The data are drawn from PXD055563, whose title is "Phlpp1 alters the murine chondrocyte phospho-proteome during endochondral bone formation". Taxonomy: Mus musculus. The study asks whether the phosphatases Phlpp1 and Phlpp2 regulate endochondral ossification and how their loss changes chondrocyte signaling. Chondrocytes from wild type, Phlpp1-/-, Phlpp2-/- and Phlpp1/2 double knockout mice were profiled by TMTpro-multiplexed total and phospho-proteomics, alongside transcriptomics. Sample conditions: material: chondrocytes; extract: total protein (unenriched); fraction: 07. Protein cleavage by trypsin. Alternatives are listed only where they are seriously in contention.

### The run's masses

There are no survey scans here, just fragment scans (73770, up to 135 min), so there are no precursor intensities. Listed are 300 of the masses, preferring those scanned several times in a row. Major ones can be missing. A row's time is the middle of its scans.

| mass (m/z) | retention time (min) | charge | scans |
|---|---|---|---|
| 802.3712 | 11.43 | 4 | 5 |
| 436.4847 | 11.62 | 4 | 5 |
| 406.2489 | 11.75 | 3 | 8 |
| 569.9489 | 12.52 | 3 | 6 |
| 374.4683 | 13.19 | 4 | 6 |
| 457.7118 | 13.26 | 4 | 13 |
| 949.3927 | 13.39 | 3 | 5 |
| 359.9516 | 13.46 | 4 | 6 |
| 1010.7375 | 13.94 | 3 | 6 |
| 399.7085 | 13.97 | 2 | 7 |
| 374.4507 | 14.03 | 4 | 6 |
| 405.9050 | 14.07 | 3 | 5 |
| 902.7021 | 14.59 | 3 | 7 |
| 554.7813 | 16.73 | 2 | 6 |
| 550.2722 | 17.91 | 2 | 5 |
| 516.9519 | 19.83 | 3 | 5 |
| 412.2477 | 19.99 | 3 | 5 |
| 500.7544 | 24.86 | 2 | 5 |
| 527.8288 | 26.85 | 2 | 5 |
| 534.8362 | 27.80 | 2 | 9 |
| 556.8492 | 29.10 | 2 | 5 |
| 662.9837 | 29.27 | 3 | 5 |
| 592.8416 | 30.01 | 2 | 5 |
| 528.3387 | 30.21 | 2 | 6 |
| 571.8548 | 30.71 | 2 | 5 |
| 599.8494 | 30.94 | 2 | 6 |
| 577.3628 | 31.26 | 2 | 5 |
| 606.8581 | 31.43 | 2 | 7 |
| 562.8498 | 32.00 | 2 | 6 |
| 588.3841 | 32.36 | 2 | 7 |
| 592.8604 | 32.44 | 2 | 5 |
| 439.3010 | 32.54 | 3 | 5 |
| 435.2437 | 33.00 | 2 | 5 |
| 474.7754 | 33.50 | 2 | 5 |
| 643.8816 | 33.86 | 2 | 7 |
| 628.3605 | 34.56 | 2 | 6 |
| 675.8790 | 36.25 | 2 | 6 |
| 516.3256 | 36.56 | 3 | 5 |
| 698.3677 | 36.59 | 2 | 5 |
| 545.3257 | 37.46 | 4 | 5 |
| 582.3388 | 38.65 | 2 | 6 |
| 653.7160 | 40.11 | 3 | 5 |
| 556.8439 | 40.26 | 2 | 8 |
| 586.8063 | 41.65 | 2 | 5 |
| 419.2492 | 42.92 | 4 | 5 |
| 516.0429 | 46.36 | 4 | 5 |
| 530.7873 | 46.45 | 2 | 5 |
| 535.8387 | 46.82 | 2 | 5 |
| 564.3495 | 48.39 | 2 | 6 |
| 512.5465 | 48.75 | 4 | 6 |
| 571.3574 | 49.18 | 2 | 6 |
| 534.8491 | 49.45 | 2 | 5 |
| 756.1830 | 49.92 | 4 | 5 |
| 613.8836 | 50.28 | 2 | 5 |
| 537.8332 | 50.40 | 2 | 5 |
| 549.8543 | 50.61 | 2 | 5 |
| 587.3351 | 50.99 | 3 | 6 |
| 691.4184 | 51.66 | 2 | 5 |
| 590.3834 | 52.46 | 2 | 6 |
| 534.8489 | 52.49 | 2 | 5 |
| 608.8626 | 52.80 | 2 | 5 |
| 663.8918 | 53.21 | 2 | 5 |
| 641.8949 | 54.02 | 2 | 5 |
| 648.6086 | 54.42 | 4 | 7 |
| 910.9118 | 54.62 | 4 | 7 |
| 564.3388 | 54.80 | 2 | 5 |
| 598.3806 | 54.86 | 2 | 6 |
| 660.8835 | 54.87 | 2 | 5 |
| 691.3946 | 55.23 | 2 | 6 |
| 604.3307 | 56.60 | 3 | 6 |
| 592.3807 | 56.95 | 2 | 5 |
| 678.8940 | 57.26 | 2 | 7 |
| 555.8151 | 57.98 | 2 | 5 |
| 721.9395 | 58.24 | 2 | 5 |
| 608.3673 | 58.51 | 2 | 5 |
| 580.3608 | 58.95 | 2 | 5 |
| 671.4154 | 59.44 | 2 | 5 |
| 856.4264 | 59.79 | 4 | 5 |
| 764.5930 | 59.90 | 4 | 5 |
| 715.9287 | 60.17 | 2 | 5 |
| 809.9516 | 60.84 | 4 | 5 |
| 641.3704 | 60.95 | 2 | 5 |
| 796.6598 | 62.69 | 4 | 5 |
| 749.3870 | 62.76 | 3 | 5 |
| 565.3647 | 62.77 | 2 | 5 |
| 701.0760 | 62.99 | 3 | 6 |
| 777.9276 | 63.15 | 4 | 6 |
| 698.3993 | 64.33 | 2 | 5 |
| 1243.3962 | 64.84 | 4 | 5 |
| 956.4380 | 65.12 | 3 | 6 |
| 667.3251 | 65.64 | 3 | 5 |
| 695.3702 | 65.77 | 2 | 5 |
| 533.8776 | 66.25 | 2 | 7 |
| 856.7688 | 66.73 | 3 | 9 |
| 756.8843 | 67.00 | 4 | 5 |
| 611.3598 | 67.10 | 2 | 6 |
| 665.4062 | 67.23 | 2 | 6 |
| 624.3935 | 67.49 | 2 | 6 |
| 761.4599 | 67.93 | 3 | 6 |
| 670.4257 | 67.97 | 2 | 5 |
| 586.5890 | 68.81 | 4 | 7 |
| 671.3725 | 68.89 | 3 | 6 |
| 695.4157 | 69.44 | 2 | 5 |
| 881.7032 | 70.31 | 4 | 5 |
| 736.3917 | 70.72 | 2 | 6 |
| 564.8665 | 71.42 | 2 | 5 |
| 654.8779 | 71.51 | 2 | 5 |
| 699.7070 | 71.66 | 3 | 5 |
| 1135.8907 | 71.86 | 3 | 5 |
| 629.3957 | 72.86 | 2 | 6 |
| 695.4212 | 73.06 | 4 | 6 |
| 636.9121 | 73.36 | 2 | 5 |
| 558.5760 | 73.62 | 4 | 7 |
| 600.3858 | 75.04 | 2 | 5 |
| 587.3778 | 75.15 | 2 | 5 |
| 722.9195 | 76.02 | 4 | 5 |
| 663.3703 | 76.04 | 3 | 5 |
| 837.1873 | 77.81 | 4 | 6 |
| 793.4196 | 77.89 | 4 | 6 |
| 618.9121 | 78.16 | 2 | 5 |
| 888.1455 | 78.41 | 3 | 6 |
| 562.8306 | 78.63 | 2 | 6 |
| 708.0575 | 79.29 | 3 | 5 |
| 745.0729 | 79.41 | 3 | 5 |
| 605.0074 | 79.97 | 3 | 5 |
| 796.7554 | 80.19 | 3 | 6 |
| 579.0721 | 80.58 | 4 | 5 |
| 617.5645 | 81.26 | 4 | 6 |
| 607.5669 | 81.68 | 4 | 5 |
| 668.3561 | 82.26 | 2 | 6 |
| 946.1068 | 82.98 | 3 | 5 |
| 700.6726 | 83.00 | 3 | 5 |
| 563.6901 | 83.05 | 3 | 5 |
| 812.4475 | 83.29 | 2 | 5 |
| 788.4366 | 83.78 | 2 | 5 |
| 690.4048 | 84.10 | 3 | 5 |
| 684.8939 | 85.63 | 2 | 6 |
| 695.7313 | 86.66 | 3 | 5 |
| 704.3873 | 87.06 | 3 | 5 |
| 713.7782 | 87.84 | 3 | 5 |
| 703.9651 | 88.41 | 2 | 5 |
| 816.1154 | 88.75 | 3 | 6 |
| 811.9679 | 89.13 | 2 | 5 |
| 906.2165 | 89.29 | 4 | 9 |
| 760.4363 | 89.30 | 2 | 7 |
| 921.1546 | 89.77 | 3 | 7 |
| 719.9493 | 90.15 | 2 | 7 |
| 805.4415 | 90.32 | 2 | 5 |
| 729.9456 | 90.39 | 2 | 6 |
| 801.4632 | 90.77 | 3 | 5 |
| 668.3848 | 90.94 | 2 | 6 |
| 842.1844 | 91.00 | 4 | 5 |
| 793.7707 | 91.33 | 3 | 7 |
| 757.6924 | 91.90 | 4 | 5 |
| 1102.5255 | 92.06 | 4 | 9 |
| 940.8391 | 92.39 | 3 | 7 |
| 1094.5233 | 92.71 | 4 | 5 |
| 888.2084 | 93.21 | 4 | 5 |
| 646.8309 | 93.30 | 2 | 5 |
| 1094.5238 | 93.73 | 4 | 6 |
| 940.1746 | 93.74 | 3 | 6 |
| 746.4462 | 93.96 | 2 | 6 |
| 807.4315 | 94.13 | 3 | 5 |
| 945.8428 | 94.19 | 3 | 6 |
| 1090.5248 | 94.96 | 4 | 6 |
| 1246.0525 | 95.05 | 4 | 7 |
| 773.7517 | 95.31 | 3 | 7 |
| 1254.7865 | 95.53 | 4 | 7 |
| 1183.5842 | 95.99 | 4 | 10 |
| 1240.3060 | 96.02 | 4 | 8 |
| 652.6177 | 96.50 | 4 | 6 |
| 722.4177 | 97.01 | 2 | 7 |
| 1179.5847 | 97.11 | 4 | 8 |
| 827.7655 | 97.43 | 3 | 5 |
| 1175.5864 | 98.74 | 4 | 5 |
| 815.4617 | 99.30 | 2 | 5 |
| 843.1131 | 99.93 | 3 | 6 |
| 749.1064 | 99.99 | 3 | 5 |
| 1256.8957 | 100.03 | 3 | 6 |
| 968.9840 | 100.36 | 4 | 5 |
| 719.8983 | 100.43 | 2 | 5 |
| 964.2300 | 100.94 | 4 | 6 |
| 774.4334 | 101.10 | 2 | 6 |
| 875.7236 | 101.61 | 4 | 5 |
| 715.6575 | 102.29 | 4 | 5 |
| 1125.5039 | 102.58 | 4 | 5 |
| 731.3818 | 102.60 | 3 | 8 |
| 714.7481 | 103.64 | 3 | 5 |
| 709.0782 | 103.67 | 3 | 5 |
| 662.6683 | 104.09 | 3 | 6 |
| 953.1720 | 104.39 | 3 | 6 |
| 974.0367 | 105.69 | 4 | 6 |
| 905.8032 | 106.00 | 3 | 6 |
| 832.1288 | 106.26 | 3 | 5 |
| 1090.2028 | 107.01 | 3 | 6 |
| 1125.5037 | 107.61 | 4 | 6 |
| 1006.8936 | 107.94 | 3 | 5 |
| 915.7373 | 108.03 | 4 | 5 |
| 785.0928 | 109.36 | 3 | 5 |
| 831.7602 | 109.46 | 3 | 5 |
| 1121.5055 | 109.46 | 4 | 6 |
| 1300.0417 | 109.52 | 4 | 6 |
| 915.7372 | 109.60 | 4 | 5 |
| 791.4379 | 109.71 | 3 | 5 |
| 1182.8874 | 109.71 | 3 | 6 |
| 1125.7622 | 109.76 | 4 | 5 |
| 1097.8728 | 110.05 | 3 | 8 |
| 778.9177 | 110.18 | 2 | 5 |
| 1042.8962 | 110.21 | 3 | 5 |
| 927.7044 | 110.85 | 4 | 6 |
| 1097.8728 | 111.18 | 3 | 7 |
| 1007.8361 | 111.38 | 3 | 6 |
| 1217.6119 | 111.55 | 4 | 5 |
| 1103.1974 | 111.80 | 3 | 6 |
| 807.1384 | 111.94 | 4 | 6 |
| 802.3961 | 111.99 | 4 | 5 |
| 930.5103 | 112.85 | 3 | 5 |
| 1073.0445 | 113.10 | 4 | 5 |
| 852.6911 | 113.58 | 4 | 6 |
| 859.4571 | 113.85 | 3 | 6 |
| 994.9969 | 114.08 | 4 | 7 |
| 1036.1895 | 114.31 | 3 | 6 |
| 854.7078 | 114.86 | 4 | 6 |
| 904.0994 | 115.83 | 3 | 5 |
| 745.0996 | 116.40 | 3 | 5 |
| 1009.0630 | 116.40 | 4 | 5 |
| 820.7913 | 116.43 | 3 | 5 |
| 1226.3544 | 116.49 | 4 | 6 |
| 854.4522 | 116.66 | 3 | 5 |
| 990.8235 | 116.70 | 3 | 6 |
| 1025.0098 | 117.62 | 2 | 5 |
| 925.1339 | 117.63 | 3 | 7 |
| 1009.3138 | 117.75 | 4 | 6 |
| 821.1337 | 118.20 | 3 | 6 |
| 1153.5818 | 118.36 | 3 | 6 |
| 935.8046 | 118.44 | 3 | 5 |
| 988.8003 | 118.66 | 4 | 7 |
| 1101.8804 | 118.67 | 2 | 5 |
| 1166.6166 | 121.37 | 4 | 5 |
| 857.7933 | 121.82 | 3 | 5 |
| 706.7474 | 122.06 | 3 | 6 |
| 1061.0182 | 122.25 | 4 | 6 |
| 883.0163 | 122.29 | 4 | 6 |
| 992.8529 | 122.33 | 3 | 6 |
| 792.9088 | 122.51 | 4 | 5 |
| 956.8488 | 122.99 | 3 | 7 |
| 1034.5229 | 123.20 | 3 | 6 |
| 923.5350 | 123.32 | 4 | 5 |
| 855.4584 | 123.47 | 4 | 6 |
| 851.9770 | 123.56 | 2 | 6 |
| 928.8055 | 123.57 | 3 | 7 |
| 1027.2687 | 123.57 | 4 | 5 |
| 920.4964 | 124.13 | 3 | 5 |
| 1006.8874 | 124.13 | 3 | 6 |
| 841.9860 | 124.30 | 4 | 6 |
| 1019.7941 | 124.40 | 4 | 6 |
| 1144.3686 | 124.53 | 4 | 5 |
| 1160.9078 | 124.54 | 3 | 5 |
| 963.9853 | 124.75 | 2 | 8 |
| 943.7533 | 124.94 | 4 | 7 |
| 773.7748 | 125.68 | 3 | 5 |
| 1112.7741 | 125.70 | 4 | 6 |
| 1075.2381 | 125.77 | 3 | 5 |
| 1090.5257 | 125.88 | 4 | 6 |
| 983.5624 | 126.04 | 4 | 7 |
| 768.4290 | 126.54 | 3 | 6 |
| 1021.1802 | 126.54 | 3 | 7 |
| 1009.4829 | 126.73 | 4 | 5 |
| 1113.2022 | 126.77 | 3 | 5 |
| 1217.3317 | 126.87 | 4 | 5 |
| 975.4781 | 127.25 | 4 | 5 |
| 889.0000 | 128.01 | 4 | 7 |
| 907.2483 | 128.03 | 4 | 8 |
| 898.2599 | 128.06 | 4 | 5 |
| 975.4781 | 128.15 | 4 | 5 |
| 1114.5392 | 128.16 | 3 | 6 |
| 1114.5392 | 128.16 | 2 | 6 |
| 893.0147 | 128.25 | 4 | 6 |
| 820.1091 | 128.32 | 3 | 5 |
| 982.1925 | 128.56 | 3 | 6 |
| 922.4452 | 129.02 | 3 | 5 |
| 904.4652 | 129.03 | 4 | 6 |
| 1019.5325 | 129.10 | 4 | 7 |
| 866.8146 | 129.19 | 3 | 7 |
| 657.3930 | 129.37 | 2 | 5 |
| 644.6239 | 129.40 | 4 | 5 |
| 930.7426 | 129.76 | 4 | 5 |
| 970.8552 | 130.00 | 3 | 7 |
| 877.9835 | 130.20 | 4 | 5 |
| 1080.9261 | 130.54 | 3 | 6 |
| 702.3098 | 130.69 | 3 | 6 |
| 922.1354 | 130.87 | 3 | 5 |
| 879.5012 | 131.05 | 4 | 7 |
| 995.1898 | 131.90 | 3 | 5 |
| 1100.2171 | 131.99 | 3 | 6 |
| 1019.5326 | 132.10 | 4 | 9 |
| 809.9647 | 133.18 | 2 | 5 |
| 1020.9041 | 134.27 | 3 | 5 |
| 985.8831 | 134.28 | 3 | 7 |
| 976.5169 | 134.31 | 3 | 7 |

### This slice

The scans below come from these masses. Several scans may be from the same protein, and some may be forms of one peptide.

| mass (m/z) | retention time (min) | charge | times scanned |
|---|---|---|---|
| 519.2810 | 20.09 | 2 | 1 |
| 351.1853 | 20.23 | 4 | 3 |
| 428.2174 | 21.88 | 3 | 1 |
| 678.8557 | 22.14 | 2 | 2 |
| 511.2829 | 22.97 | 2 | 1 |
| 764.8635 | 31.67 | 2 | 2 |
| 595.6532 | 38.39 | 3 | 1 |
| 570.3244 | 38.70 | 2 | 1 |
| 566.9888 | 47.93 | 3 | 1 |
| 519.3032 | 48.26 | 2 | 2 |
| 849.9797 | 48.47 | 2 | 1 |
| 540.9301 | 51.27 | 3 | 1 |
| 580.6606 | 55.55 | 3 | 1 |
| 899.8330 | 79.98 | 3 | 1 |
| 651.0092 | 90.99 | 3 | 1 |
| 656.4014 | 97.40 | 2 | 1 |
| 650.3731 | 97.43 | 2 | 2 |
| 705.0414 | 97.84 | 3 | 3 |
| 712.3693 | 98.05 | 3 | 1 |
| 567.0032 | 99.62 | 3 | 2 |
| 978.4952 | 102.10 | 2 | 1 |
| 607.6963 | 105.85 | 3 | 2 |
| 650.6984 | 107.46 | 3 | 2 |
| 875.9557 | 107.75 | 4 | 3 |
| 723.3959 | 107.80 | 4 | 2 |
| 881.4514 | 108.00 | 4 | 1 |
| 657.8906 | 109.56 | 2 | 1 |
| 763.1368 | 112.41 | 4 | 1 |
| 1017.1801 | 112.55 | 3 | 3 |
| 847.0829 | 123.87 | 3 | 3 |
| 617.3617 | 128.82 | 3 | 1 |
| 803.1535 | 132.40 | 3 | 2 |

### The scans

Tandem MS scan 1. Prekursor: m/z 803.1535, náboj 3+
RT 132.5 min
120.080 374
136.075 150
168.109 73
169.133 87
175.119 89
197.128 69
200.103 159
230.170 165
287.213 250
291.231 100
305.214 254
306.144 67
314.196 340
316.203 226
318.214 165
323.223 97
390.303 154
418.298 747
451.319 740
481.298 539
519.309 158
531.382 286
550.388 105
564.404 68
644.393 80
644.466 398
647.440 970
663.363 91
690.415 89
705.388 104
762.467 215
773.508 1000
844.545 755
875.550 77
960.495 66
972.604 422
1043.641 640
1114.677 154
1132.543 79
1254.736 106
Shortlist:
1) [+304.2071]-LLLEAQAATGFLLDPVK[+304.2071]	0.99
Protein: Plectin (Plec, Q9QXS1)
Peak annotations: 120.080 [immonium F], 169.133 [internal-PV-CO], 197.128 [internal-PV], 200.103 [internal-AQ], 305.214 [tag ion], 306.144 [internal-TGF], 390.303 [a1], 418.298 [b1], 451.319 [y1], 531.382 [b2], 550.388 [y2], 644.466 [b3], 647.440 [y3], 762.467 [y4], 773.508 [b4], 844.545 [b5], 875.550 [y5], 972.604 [b6], 1043.641 [b7], 1114.677 [b8], 1254.736 [b10-H2O]

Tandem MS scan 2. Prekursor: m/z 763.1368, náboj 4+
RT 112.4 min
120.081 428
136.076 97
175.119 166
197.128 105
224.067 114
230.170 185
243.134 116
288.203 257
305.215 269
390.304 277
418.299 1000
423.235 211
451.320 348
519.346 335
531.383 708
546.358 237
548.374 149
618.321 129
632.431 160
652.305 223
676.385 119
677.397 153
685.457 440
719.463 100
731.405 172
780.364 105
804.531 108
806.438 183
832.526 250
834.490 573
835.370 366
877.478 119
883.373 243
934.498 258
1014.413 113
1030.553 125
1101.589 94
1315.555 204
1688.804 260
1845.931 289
Shortlist:
1) [+304.2071]-LQMEAGLC[+57.0215]EEQLNQADALLQSDIR	0.99
Protein: Plectin (Plec, Q9QXS1)
Peak annotations: 175.119 [y1], 288.203 [y2], 305.215 [tag ion], 390.304 [a1], 418.299 [b1], 546.358 [b2], 618.321 [y5], 677.397 [b3], 731.405 [y6], 806.438 [b4], 877.478 [b5], 934.498 [b6], 1030.553 [y9], 1101.589 [y10]

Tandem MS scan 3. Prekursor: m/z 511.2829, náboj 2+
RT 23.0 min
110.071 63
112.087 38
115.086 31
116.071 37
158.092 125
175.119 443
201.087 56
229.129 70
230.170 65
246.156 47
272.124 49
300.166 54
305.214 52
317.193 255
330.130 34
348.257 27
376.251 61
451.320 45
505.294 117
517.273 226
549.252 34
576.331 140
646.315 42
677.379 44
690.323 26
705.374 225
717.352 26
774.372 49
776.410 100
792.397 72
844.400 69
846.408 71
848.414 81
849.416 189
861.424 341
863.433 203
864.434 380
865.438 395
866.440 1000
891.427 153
Shortlist:
1) [+304.2071]-AEAEAAR	0.99
Protein: Plectin (Plec, Q9QXS1) (or a close relative)
Peak annotations: 112.087 [immonium R-NH3], 158.092 [y1-NH3], 175.119 [y1], 229.129 [y2-NH3], 246.156 [y2], 272.124 [internal-AEA], 300.166 [y3-NH3], 305.214 [tag ion], 317.193 [y3], 330.130 [internal-EAE], 348.257 [a1], 376.251 [b1], 505.294 [b2], 517.273 [y5], 576.331 [b3], 646.315 [y6], 677.379 [a4], 705.374 [b4], 776.410 [b5]

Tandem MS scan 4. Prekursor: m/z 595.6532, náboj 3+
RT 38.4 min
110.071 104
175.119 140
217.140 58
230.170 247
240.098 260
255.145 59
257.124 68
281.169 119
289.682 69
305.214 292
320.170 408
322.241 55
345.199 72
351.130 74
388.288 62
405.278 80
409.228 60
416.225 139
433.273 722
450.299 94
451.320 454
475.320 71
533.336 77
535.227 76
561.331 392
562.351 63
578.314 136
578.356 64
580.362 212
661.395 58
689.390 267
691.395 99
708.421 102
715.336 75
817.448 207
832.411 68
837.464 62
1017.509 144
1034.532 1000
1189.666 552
Shortlist:
1) [+304.2071]-QQQQMEQEK[+304.2071]	0.99
Protein: Plectin (Plec, Q9QXS1)
Peak annotations: 305.214 [tag ion], 405.278 [a1], 433.273 [b1], 451.320 [y1], 533.336 [a2], 561.331 [b2], 562.351 [y2-H2O], 580.362 [y2], 661.395 [a3], 689.390 [b3], 691.395 [y3-NH3], 708.421 [y3], 817.448 [b4], 837.464 [y4]

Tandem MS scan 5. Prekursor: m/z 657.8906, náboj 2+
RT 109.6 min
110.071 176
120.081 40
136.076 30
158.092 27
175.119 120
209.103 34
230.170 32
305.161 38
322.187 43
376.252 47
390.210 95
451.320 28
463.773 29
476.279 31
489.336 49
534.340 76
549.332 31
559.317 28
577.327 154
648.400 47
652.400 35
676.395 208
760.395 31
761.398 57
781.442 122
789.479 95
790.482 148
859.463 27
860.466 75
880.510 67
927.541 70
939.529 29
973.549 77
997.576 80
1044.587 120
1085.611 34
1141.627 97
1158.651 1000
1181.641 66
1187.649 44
Shortlist:
1) [+304.2071]-AIYEVLFR	0.99
Protein: Plectin (Plec, Q9QXS1)
Peak annotations: 120.081 [immonium F], 136.076 [immonium Y], 158.092 [y1-NH3], 175.119 [y1], 305.161 [y2-NH3], 322.187 [y2], 376.252 [b1], 489.336 [b2], 534.340 [y4], 652.400 [b3], 781.442 [b4], 880.510 [b5], 939.529 [y7]
Likely interfering peptide: [+304.2071]-GNTVLHALVAIADNTR [z=3] - 390.210 [y3], 476.279 [b2], 577.327 [b3], 676.395 [b4], 760.395 [y7], 789.479 [b5], 859.463 [y8], 997.576 [b7]

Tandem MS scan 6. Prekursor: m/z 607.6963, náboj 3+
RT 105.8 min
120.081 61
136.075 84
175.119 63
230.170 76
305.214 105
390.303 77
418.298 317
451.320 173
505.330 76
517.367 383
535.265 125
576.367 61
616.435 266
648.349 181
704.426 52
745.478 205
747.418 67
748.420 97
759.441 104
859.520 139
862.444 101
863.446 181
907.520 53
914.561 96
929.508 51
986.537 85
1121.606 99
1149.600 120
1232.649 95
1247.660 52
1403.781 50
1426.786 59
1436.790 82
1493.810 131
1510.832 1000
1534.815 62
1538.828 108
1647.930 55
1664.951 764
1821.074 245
Shortlist:
1) [+304.2071]-LLFNDVQTLK[+304.2071], carrying a sodium ion in place of a proton (+21.982 Da) at an undetermined site	0.35
Protein: Plectin (Plec, Q9QXS1), if the peptide is right
Peak annotations: 120.081 [immonium F], 305.214 [tag ion], 390.303 [a1], 418.298 [b1], 451.320 [y1], 929.508 [b5], 1403.781 [y9], 1821.074 [parent]

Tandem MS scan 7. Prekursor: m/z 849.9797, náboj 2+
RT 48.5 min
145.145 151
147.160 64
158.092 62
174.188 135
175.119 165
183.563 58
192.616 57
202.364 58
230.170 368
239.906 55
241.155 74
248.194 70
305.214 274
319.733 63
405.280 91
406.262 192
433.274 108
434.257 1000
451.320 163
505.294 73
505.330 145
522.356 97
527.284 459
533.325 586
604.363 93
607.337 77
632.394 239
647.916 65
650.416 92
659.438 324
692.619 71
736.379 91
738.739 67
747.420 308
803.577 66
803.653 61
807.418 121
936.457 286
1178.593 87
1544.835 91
Shortlist:
1) [+304.2071]-QSSEAEIQAK[+304.2071]	0.99
Protein: Plectin (Plec, Q9QXS1)
Peak annotations: 305.214 [tag ion], 405.280 [a1], 433.274 [b1], 451.320 [y1], 505.330 [y2-NH3], 522.356 [y2], 607.337 [b3], 650.416 [y3], 736.379 [b4], 807.418 [b5], 936.457 [b6]

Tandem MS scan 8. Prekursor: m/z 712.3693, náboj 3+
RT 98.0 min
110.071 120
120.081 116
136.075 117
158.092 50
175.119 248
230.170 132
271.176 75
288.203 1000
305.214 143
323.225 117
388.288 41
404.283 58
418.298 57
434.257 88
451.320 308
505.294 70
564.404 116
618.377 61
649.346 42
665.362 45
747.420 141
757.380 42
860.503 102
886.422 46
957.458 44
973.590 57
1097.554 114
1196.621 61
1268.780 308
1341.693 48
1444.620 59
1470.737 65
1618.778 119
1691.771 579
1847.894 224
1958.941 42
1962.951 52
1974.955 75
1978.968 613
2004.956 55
Shortlist:
1) [+304.2071]-VQSGSESVIQEYVDLR + a sodium ion in place of a proton (+21.982 Da) (site open)	0.40
Protein: Plectin (Plec, Q9QXS1), if the peptide is right
Peak annotations: 136.075 [immonium Y], 158.092 [y1-NH3], 175.119 [y1], 271.176 [y2-NH3], 288.203 [y2], 305.214 [tag ion], 404.283 [b1], 665.362 [y5], 1341.693 [b10], 1470.737 [b11], 1847.894 [b14]

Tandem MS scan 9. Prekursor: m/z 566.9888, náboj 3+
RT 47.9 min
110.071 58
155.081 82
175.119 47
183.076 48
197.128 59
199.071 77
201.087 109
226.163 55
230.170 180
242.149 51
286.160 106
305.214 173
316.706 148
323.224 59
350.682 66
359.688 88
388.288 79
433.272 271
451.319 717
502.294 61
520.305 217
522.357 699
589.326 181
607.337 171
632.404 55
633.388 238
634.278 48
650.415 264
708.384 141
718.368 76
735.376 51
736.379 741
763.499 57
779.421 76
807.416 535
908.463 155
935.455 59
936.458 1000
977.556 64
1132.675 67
The same neutral mass as scan 7, in a different charge state. The peaks in common include that scan's b1, b3, b4, b5, b6, y1, y2 and y3.
Shortlist:
1) [+304.2071]-QSSEAEIQAK[+304.2071]	0.99
Protein: Plectin (Plec, Q9QXS1)
Peak annotations: 183.076 [internal-EA-H2O], 201.087 [internal-EA], 226.163 [y1 2+], 242.149 [internal-IQ], 305.214 [tag ion], 433.272 [b1], 451.319 [y1], 502.294 [b2-H2O], 520.305 [b2], 522.357 [y2], 589.326 [b3-H2O], 607.337 [b3], 632.404 [y3-H2O], 633.388 [y3-NH3], 650.415 [y3], 708.384 [a4], 718.368 [b4-H2O], 736.379 [b4], 763.499 [y4], 779.421 [a5], 807.416 [b5], 908.463 [a6], 936.458 [b6]

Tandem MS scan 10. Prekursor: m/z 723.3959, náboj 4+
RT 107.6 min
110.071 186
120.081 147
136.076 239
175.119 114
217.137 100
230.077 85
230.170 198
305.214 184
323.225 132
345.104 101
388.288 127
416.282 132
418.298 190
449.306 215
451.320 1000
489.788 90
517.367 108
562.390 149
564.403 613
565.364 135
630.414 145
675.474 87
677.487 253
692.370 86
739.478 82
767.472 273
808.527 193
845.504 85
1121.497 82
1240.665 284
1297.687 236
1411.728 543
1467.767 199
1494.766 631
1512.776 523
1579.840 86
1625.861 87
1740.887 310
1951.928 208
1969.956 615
Shortlist:
1) [+304.2071]-LVAQEYYEVLDHC[+57.0215]SSILNK[+304.2071] as its M+1 isotope	0.60
Protein: AH receptor-interacting protein (Aip, O08915), if the peptide is right
Peak annotations: 110.071 [immonium H], 136.076 [immonium Y], 305.214 [tag ion], 418.298 [b1], 451.320 [y1], 517.367 [b2], 565.364 [y2], 845.504 [b5]

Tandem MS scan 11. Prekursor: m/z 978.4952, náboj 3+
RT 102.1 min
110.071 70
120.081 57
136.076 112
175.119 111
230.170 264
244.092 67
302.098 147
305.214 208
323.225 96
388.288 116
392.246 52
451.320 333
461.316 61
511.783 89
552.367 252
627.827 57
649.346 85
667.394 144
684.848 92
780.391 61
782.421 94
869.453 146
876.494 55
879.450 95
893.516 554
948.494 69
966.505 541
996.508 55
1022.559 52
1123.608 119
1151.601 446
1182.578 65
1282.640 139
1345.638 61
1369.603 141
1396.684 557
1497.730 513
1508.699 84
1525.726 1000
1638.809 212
Shortlist:
1) [+304.2071]-RGLFDEEMNEILTDPSDDTK[+304.2071]	0.99
Protein: Plectin (Plec, Q9QXS1)
Peak annotations: 120.081 [immonium F], 244.092 [internal-NE], 305.214 [tag ion], 451.320 [y1], 461.316 [b1], 511.783 [b6 2+], 552.367 [y2], 667.394 [y3], 782.421 [y4], 869.453 [y5], 876.494 [b5-NH3], 893.516 [b5], 948.494 [y6-H2O], 966.505 [y6], 1022.559 [b6], 1123.608 [a7], 1151.601 [b7], 1182.578 [y8], 1282.640 [b8], 1396.684 [b9], 1497.730 [a10], 1508.699 [b10-NH3], 1525.726 [b10], 1638.809 [b11]

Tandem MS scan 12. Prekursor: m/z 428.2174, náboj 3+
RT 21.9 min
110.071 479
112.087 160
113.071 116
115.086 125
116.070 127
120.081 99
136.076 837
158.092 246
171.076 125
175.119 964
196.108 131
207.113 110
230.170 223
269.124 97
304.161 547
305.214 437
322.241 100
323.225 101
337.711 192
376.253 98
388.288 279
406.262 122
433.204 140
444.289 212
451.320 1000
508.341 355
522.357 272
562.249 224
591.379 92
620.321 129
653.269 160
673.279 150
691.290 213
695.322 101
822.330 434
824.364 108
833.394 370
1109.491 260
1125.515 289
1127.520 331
Shortlist:
1) [+304.2071]-RMEEEER	0.99
Protein: Plectin (Plec, Q9QXS1)
Peak annotations: 112.087 [immonium R-NH3], 158.092 [y1-NH3], 175.119 [y1], 304.161 [y2], 305.214 [tag ion], 433.204 [y3], 562.249 [y4], 673.279 [y5-H2O], 691.290 [y5], 822.330 [y6]

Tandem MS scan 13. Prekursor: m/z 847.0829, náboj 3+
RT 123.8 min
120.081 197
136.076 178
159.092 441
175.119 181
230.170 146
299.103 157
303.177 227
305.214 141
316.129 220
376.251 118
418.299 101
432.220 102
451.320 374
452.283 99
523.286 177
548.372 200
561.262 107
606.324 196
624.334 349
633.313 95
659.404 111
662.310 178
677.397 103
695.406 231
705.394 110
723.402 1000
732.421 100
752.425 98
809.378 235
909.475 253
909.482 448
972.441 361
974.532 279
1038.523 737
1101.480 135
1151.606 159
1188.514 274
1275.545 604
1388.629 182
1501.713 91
Shortlist:
1) [+304.2071]-AM[+15.9949]TVWELISSEYFTEEQR	0.99
Protein: Plectin (Plec, Q9QXS1)
Peak annotations: 120.081 [immonium F], 136.076 [immonium Y], 159.092 [immonium W], 175.119 [y1], 303.177 [y2], 305.214 [tag ion], 316.129 [internal-WE], 376.251 [b1], 432.220 [y3], 523.286 [b2], 561.262 [y4], 606.324 [b3-H2O], 624.334 [b3], 659.404 [b4-CH4SO], 662.310 [y5], 695.406 [a4], 705.394 [b4-H2O], 723.402 [b4], 809.378 [y6], 909.482 [b5], 972.441 [y7], 974.532 [b6-CH4SO], 1038.523 [b6], 1101.480 [y8], 1151.606 [b7], 1188.514 [y9], 1275.545 [y10], 1388.629 [y11], 1501.713 [y12]

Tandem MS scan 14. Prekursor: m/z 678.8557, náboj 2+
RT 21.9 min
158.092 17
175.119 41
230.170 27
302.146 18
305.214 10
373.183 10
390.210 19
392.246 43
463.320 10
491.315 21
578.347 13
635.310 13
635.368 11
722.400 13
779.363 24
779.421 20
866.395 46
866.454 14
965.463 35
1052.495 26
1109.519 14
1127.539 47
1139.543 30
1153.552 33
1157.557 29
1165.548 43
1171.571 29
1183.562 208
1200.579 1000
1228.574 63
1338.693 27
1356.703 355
Shortlist:
1) [+304.2071]-SVSGSGSTAGSR	0.99
Protein: Plectin (Plec, Q9QXS1)
Peak annotations: 158.092 [y1-NH3], 175.119 [y1], 302.146 [y3-NH3], 305.214 [tag ion], 373.183 [y4-NH3], 390.210 [y4], 392.246 [b1], 463.320 [a2], 491.315 [b2], 578.347 [b3], 635.310 [y7], 635.368 [b4], 722.400 [b5], 779.363 [y9], 779.421 [b6], 866.395 [y10], 866.454 [b7], 965.463 [y11], 1356.703 [parent]

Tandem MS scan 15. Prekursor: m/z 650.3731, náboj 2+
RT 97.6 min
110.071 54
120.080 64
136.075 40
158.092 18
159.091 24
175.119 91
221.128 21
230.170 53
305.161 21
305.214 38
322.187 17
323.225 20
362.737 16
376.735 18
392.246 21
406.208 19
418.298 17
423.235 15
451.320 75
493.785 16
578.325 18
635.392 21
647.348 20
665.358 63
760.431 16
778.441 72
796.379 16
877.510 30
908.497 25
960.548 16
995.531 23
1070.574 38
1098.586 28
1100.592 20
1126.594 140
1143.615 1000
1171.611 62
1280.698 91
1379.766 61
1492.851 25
Shortlist:
1) [+304.2071]-SWSLVTFR	0.99
Protein: Plectin (Plec, Q9QXS1)
Peak annotations: 120.080 [immonium F], 158.092 [y1-NH3], 159.091 [immonium W], 175.119 [y1], 305.161 [y2-NH3], 305.214 [tag ion], 322.187 [y2], 392.246 [b1], 406.208 [y3-NH3], 423.235 [y3], 578.325 [b2], 635.392 [y5], 647.348 [b3-H2O], 665.358 [b3], 760.431 [b4-H2O], 778.441 [b4], 877.510 [b5], 908.497 [y7], 960.548 [b6-H2O]

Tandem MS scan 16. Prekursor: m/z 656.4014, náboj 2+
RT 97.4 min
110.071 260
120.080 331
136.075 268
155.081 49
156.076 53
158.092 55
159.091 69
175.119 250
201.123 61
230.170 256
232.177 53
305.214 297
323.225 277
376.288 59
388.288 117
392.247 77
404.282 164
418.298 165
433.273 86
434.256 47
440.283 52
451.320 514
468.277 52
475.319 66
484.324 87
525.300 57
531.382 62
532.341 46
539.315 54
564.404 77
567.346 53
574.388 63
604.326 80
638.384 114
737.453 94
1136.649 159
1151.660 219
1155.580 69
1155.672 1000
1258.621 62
Shortlist:
1) [+304.2071]-SFVVLSSLR	0.70
Protein: Zinc finger protein 668 (Znf668, Q8K2R5), if the peptide is right
Peak annotations: 120.080 [immonium F], 158.092 [y1-NH3], 175.119 [y1], 305.214 [tag ion], 392.247 [b1], 539.315 [b2], 638.384 [b3], 737.453 [b4]

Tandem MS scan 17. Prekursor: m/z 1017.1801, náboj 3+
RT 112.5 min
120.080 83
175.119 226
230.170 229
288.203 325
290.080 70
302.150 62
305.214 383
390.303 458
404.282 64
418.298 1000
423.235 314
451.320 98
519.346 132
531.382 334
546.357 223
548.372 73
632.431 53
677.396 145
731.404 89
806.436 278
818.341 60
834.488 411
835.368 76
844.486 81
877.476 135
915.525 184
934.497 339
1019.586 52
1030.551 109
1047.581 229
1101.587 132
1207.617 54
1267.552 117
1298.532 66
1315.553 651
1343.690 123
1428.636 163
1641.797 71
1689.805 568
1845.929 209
Same neutral mass as scan 2, at another charge and at about the same time. Shared peaks include scan 2's b4, b5, b6, y1, y2, y6, y9 and y10.
Shortlist:
1) [+304.2071]-LQMEAGLC[+57.0215]EEQLNQADALLQSDIR	0.99
Protein: Plectin (Plec, Q9QXS1)
Peak annotations: 175.119 [y1], 288.203 [y2], 290.080 [internal-C[+57.0215]E], 305.214 [tag ion], 390.303 [a1], 418.298 [b1], 546.357 [b2], 677.396 [b3], 731.404 [y6], 806.436 [b4], 844.486 [y7], 877.476 [b5], 915.525 [y8], 934.497 [b6], 1019.586 [a7], 1030.551 [y9], 1047.581 [b7], 1101.587 [y10], 1207.617 [b8], 1343.690 [y12], 1689.805 [b12-NH3]

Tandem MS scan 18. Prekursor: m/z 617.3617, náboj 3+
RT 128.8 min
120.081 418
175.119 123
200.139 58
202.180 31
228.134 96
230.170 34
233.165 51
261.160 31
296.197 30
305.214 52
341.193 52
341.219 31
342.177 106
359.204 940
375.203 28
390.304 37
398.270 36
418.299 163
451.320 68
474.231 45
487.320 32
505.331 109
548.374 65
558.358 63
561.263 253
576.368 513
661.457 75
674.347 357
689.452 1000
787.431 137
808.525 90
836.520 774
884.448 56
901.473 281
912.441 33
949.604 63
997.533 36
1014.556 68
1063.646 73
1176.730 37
Shortlist:
1) [+304.2071]-LSALFINLISDPSR	0.99
Protein: Serine/threonine-protein phosphatase 4 regulatory subunit 1 (Ppp4r1, Q8K2V1)
Peak annotations: 120.081 [immonium F], 175.119 [y1], 200.139 [internal-IN-CO], 228.134 [internal-IN], 233.165 [internal-LF-CO], 261.160 [internal-LF], 305.214 [tag ion], 341.193 [y3-H2O], 341.219 [internal-INL], 342.177 [y3-NH3], 359.204 [y3], 375.203 [internal-FIN], 390.304 [a1], 418.299 [b1], 474.231 [y4], 487.320 [b2-H2O], 505.331 [b2], 548.374 [a3], 558.358 [b3-H2O], 561.263 [y5], 576.368 [b3], 661.457 [a4], 674.347 [y6], 689.452 [b4], 787.431 [y7], 808.525 [a5], 836.520 [b5], 884.448 [y8-NH3], 901.473 [y8], 949.604 [b6], 997.533 [y9-NH3], 1014.556 [y9], 1063.646 [b7], 1176.730 [b8]

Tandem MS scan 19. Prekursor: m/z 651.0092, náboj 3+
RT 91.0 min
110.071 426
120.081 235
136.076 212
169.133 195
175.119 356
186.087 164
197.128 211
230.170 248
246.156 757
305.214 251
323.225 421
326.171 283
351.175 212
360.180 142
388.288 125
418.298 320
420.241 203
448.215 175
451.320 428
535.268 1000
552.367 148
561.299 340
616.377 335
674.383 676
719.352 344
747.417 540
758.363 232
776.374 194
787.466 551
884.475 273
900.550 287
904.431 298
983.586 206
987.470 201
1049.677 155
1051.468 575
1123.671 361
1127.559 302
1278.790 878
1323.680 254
Shortlist:
1) [+304.2071]-DDPSGQM[+15.9949]LLLLSDAR	0.99
Protein: Plectin (Plec, Q9QXS1)
Peak annotations: 175.119 [y1], 186.087 [internal-GQ], 246.156 [y2], 305.214 [tag ion], 420.241 [b1], 448.215 [y4], 535.268 [b2], 561.299 [y5], 674.383 [y6], 719.352 [b4], 758.363 [b5-H2O], 776.374 [b5], 787.466 [y7], 900.550 [y8], 904.431 [b6], 983.586 [y9-CH4SO], 987.470 [b7-CH4SO], 1051.468 [b7]

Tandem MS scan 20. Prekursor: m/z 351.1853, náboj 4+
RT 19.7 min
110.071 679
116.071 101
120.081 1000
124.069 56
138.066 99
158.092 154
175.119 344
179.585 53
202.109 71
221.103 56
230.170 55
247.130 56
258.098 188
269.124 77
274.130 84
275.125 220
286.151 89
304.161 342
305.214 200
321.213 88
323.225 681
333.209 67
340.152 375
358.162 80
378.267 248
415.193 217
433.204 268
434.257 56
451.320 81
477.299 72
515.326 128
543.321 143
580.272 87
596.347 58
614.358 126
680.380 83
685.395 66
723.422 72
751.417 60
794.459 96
Shortlist:
1) [+304.2071]-HHTAAFEER	0.99
Protein: Plectin (Plec, Q9QXS1)
Peak annotations: 110.071 [immonium H], 120.081 [immonium F], 158.092 [y1-NH3], 175.119 [y1], 286.151 [y2-H2O], 304.161 [y2], 305.214 [tag ion], 415.193 [y3-H2O], 433.204 [y3], 580.272 [y4], 680.380 [b3], 723.422 [a4], 751.417 [b4]

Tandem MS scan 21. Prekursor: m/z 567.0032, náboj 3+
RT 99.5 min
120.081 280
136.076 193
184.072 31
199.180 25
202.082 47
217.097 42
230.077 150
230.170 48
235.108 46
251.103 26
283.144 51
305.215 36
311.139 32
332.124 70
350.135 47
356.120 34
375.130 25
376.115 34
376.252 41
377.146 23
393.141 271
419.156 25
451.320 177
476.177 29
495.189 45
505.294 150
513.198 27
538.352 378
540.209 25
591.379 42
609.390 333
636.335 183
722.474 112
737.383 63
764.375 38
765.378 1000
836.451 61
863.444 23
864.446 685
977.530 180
Shortlist:
1) [+304.2071]-AEMEVLLASK[+304.2071]	0.99
Protein: Plectin (Plec, Q9QXS1)
Peak annotations: 305.215 [tag ion], 376.252 [b1], 451.320 [y1], 505.294 [b2], 538.352 [y2], 591.379 [y3-H2O], 609.390 [y3], 636.335 [b3], 722.474 [y4], 737.383 [a4], 765.378 [b4], 836.451 [a5], 864.446 [b5], 977.530 [b6]

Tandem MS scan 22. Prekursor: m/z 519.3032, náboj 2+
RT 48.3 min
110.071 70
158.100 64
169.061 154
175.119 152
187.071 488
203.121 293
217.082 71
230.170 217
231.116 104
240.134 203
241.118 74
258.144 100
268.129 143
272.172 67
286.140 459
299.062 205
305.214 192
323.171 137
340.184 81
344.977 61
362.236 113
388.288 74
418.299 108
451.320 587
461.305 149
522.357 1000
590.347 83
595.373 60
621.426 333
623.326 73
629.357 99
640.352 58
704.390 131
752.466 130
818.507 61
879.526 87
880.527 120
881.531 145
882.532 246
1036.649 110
Shortlist:
1) EGVMVAK[+304.2071]	0.99
Protein: Plectin (Plec, Q9QXS1) (or a close relative)
Peak annotations: 169.061 [b2-H2O], 187.071 [b2], 203.121 [internal-VM-CO], 231.116 [internal-VM], 258.144 [a3], 268.129 [b3-H2O], 286.140 [b3], 305.214 [tag ion], 451.320 [y1], 522.357 [y2], 621.426 [y3], 752.466 [y4]

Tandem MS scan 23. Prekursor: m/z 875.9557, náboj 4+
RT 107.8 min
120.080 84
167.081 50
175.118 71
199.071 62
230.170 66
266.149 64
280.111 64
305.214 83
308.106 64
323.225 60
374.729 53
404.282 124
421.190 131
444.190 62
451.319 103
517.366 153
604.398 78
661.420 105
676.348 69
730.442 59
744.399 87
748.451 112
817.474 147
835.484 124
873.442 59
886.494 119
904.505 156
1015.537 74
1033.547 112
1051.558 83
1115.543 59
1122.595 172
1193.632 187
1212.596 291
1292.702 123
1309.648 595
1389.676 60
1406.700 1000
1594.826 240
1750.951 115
Shortlist:
1) [+304.2071]-VLSGSSSEAAVPSVC[+57.0215]FLVPPPNQEAQEAVAR	0.99
Protein: Plectin (Plec, Q9QXS1)
Peak annotations: 120.080 [immonium F], 175.118 [y1], 280.111 [internal-C[+57.0215]F-CO], 305.214 [tag ion], 308.106 [internal-C[+57.0215]F], 404.282 [b1], 421.190 [internal-C[+57.0215]FL], 444.190 [internal-PSVC[+57.0215]], 517.366 [b2], 604.398 [b3], 661.420 [b4], 730.442 [b5-H2O], 744.399 [y7], 748.451 [b5], 817.474 [b6-H2O], 835.484 [b6], 873.442 [y8], 904.505 [b7-H2O], 1033.547 [b8-H2O], 1051.558 [b8], 1115.543 [y10], 1122.595 [b9], 1193.632 [b10], 1212.596 [y11], 1292.702 [b11], 1309.648 [y12], 1389.676 [y13-NH3], 1406.700 [y13]

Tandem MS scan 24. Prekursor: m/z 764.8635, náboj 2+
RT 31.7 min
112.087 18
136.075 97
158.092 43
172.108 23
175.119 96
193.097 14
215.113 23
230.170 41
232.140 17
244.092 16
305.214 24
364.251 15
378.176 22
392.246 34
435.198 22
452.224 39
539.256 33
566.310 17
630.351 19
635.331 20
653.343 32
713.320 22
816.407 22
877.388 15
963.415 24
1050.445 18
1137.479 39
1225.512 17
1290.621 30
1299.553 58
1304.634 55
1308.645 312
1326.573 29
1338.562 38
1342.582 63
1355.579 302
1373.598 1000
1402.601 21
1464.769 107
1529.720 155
Shortlist:
1) [+304.2071]-SSSSYSSSGYGR	0.99
Protein: Plectin (Plec, Q9QXS1)
Peak annotations: 112.087 [immonium R-NH3], 136.075 [immonium Y], 158.092 [y1-NH3], 175.119 [y1], 215.113 [y2-NH3], 232.140 [y2], 305.214 [tag ion], 364.251 [a1], 378.176 [y3-NH3], 392.246 [b1], 435.198 [y4-NH3], 452.224 [y4], 539.256 [y5], 566.310 [b3], 635.331 [b4-H2O], 653.343 [b4], 713.320 [y7], 816.407 [b5], 963.415 [y9], 1050.445 [y10], 1137.479 [y11]

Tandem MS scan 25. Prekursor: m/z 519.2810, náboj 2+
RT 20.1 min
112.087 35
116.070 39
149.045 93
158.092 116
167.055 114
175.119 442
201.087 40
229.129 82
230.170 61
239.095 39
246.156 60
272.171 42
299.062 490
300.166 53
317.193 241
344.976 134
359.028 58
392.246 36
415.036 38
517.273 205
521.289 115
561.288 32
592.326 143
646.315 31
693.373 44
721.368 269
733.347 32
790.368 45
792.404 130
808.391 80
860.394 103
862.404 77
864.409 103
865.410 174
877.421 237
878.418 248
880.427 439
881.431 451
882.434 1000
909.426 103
Shortlist:
1) [+304.2071]-SEAEAAR	0.99
Protein: Plectin (Plec, Q9QXS1)
Peak annotations: 112.087 [immonium R-NH3], 158.092 [y1-NH3], 175.119 [y1], 229.129 [y2-NH3], 246.156 [y2], 300.166 [y3-NH3], 317.193 [y3], 392.246 [b1], 517.273 [y5], 521.289 [b2], 592.326 [b3], 646.315 [y6], 693.373 [a4], 721.368 [b4], 792.404 [b5]

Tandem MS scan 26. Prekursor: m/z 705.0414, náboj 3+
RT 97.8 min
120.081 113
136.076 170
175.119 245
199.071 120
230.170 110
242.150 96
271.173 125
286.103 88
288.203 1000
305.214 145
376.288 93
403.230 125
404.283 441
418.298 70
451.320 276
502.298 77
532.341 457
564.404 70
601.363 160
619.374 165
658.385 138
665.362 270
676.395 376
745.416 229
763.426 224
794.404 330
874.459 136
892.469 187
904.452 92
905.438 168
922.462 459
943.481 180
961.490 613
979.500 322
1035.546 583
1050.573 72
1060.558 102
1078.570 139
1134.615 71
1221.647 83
Shortlist:
1) [+304.2071]-VQSGSESVIQEYVDLR	0.99
Protein: Plectin (Plec, Q9QXS1)
Peak annotations: 136.076 [immonium Y], 175.119 [y1], 242.150 [internal-IQ], 271.173 [y2-NH3], 288.203 [y2], 305.214 [tag ion], 376.288 [a1], 403.230 [y3], 404.283 [b1], 502.298 [y4], 532.341 [b2], 601.363 [b3-H2O], 619.374 [b3], 658.385 [b4-H2O], 665.362 [y5], 676.395 [b4], 745.416 [b5-H2O], 763.426 [b5], 794.404 [y6], 874.459 [b6-H2O], 892.469 [b6], 904.452 [y7-H2O], 905.438 [y7-NH3], 922.462 [y7], 961.490 [b7-H2O], 979.500 [b7], 1035.546 [y8], 1050.573 [a8], 1060.558 [b8-H2O], 1078.570 [b8], 1134.615 [y9], 1221.647 [y10]

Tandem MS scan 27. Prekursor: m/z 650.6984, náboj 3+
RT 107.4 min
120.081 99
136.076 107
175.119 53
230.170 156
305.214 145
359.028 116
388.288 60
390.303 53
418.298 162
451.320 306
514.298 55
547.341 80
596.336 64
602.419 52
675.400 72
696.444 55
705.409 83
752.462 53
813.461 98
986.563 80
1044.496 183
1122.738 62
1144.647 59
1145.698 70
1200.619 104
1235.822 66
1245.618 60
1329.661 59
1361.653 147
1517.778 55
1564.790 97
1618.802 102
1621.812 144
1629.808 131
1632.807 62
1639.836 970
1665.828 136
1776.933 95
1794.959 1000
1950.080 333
Shortlist:
1) [+304.2071]-LEQLFQDEVAK[+304.2071], carrying a sodium ion in place of a proton (+21.982 Da) at an undetermined site	0.90
Protein: Plectin (Plec, Q9QXS1)
Peak annotations: 120.081 [immonium F], 305.214 [tag ion], 390.303 [a1], 418.298 [b1], 451.320 [y1], 547.341 [b2], 675.400 [b3], 1200.619 [b7], 1329.661 [b8], 1950.080 [parent]

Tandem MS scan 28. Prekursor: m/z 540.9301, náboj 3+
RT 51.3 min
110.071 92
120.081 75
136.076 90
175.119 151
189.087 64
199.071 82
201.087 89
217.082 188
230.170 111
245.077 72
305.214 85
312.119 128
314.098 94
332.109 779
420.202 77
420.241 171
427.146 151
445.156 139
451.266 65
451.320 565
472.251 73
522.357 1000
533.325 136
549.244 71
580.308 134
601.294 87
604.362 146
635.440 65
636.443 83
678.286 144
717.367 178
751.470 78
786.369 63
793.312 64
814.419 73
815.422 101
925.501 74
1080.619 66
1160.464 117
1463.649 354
Shortlist:
1) [+304.2071]-RGYFDEEMNR	0.99
Protein: Plectin (Plec, Q9QXS1)
Peak annotations: 120.081 [immonium F], 136.076 [immonium Y], 175.119 [y1], 305.214 [tag ion], 420.202 [y3], 472.251 [b5 2+], 549.244 [y4], 601.294 [b7 2+], 678.286 [y5], 793.312 [y6], 1160.464 [y9]
Likely interfering peptide: [+304.2071]-DIANSPHELYR [z=3] - 451.266 [y3], 533.325 [b2], 580.308 [y4], 604.362 [b3], 717.367 [y5], 814.419 [y6]

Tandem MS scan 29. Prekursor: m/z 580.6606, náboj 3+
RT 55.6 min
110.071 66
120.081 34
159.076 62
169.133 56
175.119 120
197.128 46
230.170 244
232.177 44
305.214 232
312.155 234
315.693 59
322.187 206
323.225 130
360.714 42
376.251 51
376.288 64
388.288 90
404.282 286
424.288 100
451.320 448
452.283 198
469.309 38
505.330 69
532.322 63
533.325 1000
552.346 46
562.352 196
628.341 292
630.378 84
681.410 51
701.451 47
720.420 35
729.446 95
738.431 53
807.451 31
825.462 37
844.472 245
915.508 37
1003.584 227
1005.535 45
Shortlist:
1) [+304.2071]-VEPVDASGTEK[+304.2071]	0.99
Protein: 4-trimethylaminobutyraldehyde dehydrogenase (Aldh9a1, Q9JLJ2)
Peak annotations: 159.076 [internal-AS], 169.133 [internal-PV-CO], 197.128 [internal-PV], 305.214 [tag ion], 312.155 [internal-PVD], 360.714 [y4-H2O 2+], 376.288 [a1], 404.282 [b1], 451.320 [y1], 505.330 [a2], 533.325 [b2], 562.352 [y2-H2O], 630.378 [b3], 681.410 [y3], 701.451 [a4], 720.420 [y4-H2O], 729.446 [b4], 738.431 [y4], 807.451 [y5-H2O], 825.462 [y5], 844.472 [b5], 915.508 [b6]

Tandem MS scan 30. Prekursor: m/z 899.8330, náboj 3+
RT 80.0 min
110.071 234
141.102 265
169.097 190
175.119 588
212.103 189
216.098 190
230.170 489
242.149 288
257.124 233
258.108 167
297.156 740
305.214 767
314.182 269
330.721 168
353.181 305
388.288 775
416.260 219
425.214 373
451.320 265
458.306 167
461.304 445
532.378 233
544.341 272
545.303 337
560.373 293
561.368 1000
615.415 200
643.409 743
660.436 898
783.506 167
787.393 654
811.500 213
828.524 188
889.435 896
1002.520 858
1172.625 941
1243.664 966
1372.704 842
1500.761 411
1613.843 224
Shortlist:
1) QK[+304.2071]VPAQQLQEAGILSQEELQR	0.99
Protein: Plectin (Plec, Q9QXS1)
Peak annotations: 141.102 [internal-PA-CO], 169.097 [internal-PA], 175.119 [y1], 216.098 [internal-SQ], 242.149 [internal-QL], 257.124 [internal-QQ], 258.108 [internal-QE], 297.156 [internal-PAQ], 305.214 [tag ion], 330.721 [b3 2+], 416.260 [y3], 425.214 [internal-PAQQ], 532.378 [internal-K[+304.2071]V], 544.341 [b2-NH3], 545.303 [y4], 561.368 [b2], 643.409 [b3-NH3], 660.436 [b3], 811.500 [b5-NH3], 828.524 [b5], 889.435 [y7], 1002.520 [y8], 1172.625 [y10], 1243.664 [y11], 1372.704 [y12], 1500.761 [y13], 1613.843 [y14]

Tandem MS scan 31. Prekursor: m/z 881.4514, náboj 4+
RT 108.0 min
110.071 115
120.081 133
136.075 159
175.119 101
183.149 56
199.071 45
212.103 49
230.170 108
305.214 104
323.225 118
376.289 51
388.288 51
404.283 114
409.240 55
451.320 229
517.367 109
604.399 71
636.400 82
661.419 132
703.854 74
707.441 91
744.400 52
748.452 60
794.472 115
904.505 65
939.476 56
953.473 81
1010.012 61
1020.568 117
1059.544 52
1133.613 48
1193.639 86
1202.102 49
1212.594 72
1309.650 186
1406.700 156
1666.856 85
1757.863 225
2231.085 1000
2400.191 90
Shortlist: not identified

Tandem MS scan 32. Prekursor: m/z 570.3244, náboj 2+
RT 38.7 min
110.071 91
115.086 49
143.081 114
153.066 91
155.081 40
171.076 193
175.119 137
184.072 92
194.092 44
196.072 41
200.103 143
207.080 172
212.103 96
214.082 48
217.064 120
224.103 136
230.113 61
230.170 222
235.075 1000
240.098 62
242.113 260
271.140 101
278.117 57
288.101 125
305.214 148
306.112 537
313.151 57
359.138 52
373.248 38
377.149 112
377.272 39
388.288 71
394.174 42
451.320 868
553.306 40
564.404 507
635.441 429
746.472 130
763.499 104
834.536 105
Shortlist:
1) M[+15.9949]SAAQALK[+304.2071]	0.99
Protein: Plectin (Plec, Q9QXS1)
Peak annotations: 115.086 [internal-AA-CO], 143.081 [internal-AA], 171.076 [b2-CH4SO], 200.103 [internal-AQ], 207.080 [a2], 212.103 [internal-SAA-H2O], 217.064 [b2-H2O], 230.113 [internal-SAA], 235.075 [b2], 242.113 [b3-CH4SO], 271.140 [internal-AAQ], 278.117 [a3], 288.101 [b3-H2O], 305.214 [tag ion], 306.112 [b3], 313.151 [b4-CH4SO], 359.138 [b4-H2O], 377.149 [b4], 451.320 [y1], 564.404 [y2], 635.441 [y3], 746.472 [y4-NH3], 763.499 [y4], 834.536 [y5]

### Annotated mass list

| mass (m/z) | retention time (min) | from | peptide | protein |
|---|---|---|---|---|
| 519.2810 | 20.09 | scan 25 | [+304.2071]-SEAEAAR | Plec |
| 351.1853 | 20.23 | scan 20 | [+304.2071]-HHTAAFEER | Plec |
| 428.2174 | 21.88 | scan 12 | [+304.2071]-RMEEEER | Plec |
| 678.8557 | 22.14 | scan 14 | [+304.2071]-SVSGSGSTAGSR | Plec |
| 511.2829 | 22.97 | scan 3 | [+304.2071]-AEAEAAR | Plec (or a close relative) |
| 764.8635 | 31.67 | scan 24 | [+304.2071]-SSSSYSSSGYGR | Plec |
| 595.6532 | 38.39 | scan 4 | [+304.2071]-QQQQMEQEK[+304.2071] | Plec |
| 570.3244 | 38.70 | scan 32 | M[+15.9949]SAAQALK[+304.2071] | Plec |
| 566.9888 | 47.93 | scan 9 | [+304.2071]-QSSEAEIQAK[+304.2071] | Plec |
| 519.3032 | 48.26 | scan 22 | EGVMVAK[+304.2071] | Plec (or a close relative) |
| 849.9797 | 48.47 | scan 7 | [+304.2071]-QSSEAEIQAK[+304.2071] | Plec |
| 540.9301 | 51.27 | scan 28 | [+304.2071]-RGYFDEEMNR | Plec |
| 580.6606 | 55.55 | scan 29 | [+304.2071]-VEPVDASGTEK[+304.2071] | Aldh9a1 |
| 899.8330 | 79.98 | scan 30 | QK[+304.2071]VPAQQLQEAGILSQEELQR | Plec |
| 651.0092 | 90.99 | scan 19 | [+304.2071]-DDPSGQM[+15.9949]LLLLSDAR | Plec |
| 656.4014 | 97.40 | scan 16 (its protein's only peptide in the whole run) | [+304.2071]-SFVVLSSLR (uncertain) | Znf668, if the peptide is right (rests on one peptide) |
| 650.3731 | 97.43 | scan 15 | [+304.2071]-SWSLVTFR | Plec |
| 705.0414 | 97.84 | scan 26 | [+304.2071]-VQSGSESVIQEYVDLR | Plec |
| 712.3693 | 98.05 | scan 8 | [+304.2071]-VQSGSESVIQEYVDLR plus a sodium ion in place of a proton (+21.982 Da), site not determined (only a guess) | Plec, if the peptide is right |
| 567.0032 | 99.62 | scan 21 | [+304.2071]-AEMEVLLASK[+304.2071] | Plec |
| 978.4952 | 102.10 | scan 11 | [+304.2071]-RGLFDEEMNEILTDPSDDTK[+304.2071] | Plec |
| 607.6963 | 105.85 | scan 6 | [+304.2071]-LLFNDVQTLK[+304.2071], carrying a sodium ion in place of a proton (+21.982 Da) at an undetermined site (only a guess) | Plec, if the peptide is right |
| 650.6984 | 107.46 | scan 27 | [+304.2071]-LEQLFQDEVAK[+304.2071] and a sodium ion in place of a proton (+21.982 Da), position not fixed by the fragments | Plec |
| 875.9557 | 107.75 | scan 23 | [+304.2071]-VLSGSSSEAAVPSVC[+57.0215]FLVPPPNQEAQEAVAR | Plec |
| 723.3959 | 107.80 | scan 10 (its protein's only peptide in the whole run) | [+304.2071]-LVAQEYYEVLDHC[+57.0215]SSILNK[+304.2071] as its M+1 isotope (uncertain) | Aip, if the peptide is right (rests on one peptide) |
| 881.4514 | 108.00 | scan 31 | unlabelled | - |
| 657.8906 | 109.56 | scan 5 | [+304.2071]-AIYEVLFR | Plec |
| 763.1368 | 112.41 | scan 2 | [+304.2071]-LQMEAGLC[+57.0215]EEQLNQADALLQSDIR | Plec |
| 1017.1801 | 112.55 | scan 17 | [+304.2071]-LQMEAGLC[+57.0215]EEQLNQADALLQSDIR | Plec |
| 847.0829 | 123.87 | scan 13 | [+304.2071]-AM[+15.9949]TVWELISSEYFTEEQR | Plec |
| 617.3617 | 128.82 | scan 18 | [+304.2071]-LSALFINLISDPSR | Ppp4r1 |
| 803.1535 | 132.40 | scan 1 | [+304.2071]-LLLEAQAATGFLLDPVK[+304.2071] | Plec |

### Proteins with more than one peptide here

- Scans 1, 2, 3, 4, 5, 7, 9, 11, 12, 13, 14, 15, 17, 19, 20, 21, 22, 23, 24, 25, 26, 27, 28, 30 and 32: 23 peptides of Plectin (Plec, Q9QXS1). These scans cover residues 14-28, 445-453, 549-572, 986-1016, 1053-1060, 1450-1465, 1488-1494, 1572-1581, 1668-1674, 1907-1916, 2226-2232, 2661-2671, 2682-2690, 2795-2815, 2976-2985, 3394-3411, 3866-3882, 4011-4025, 4213-4232, 4512-4519, 4623-4634 and 4662-4673 of its 4691 residues. 2 of the peptides could also come from a close relative. Scans 6 and 8 may belong here too.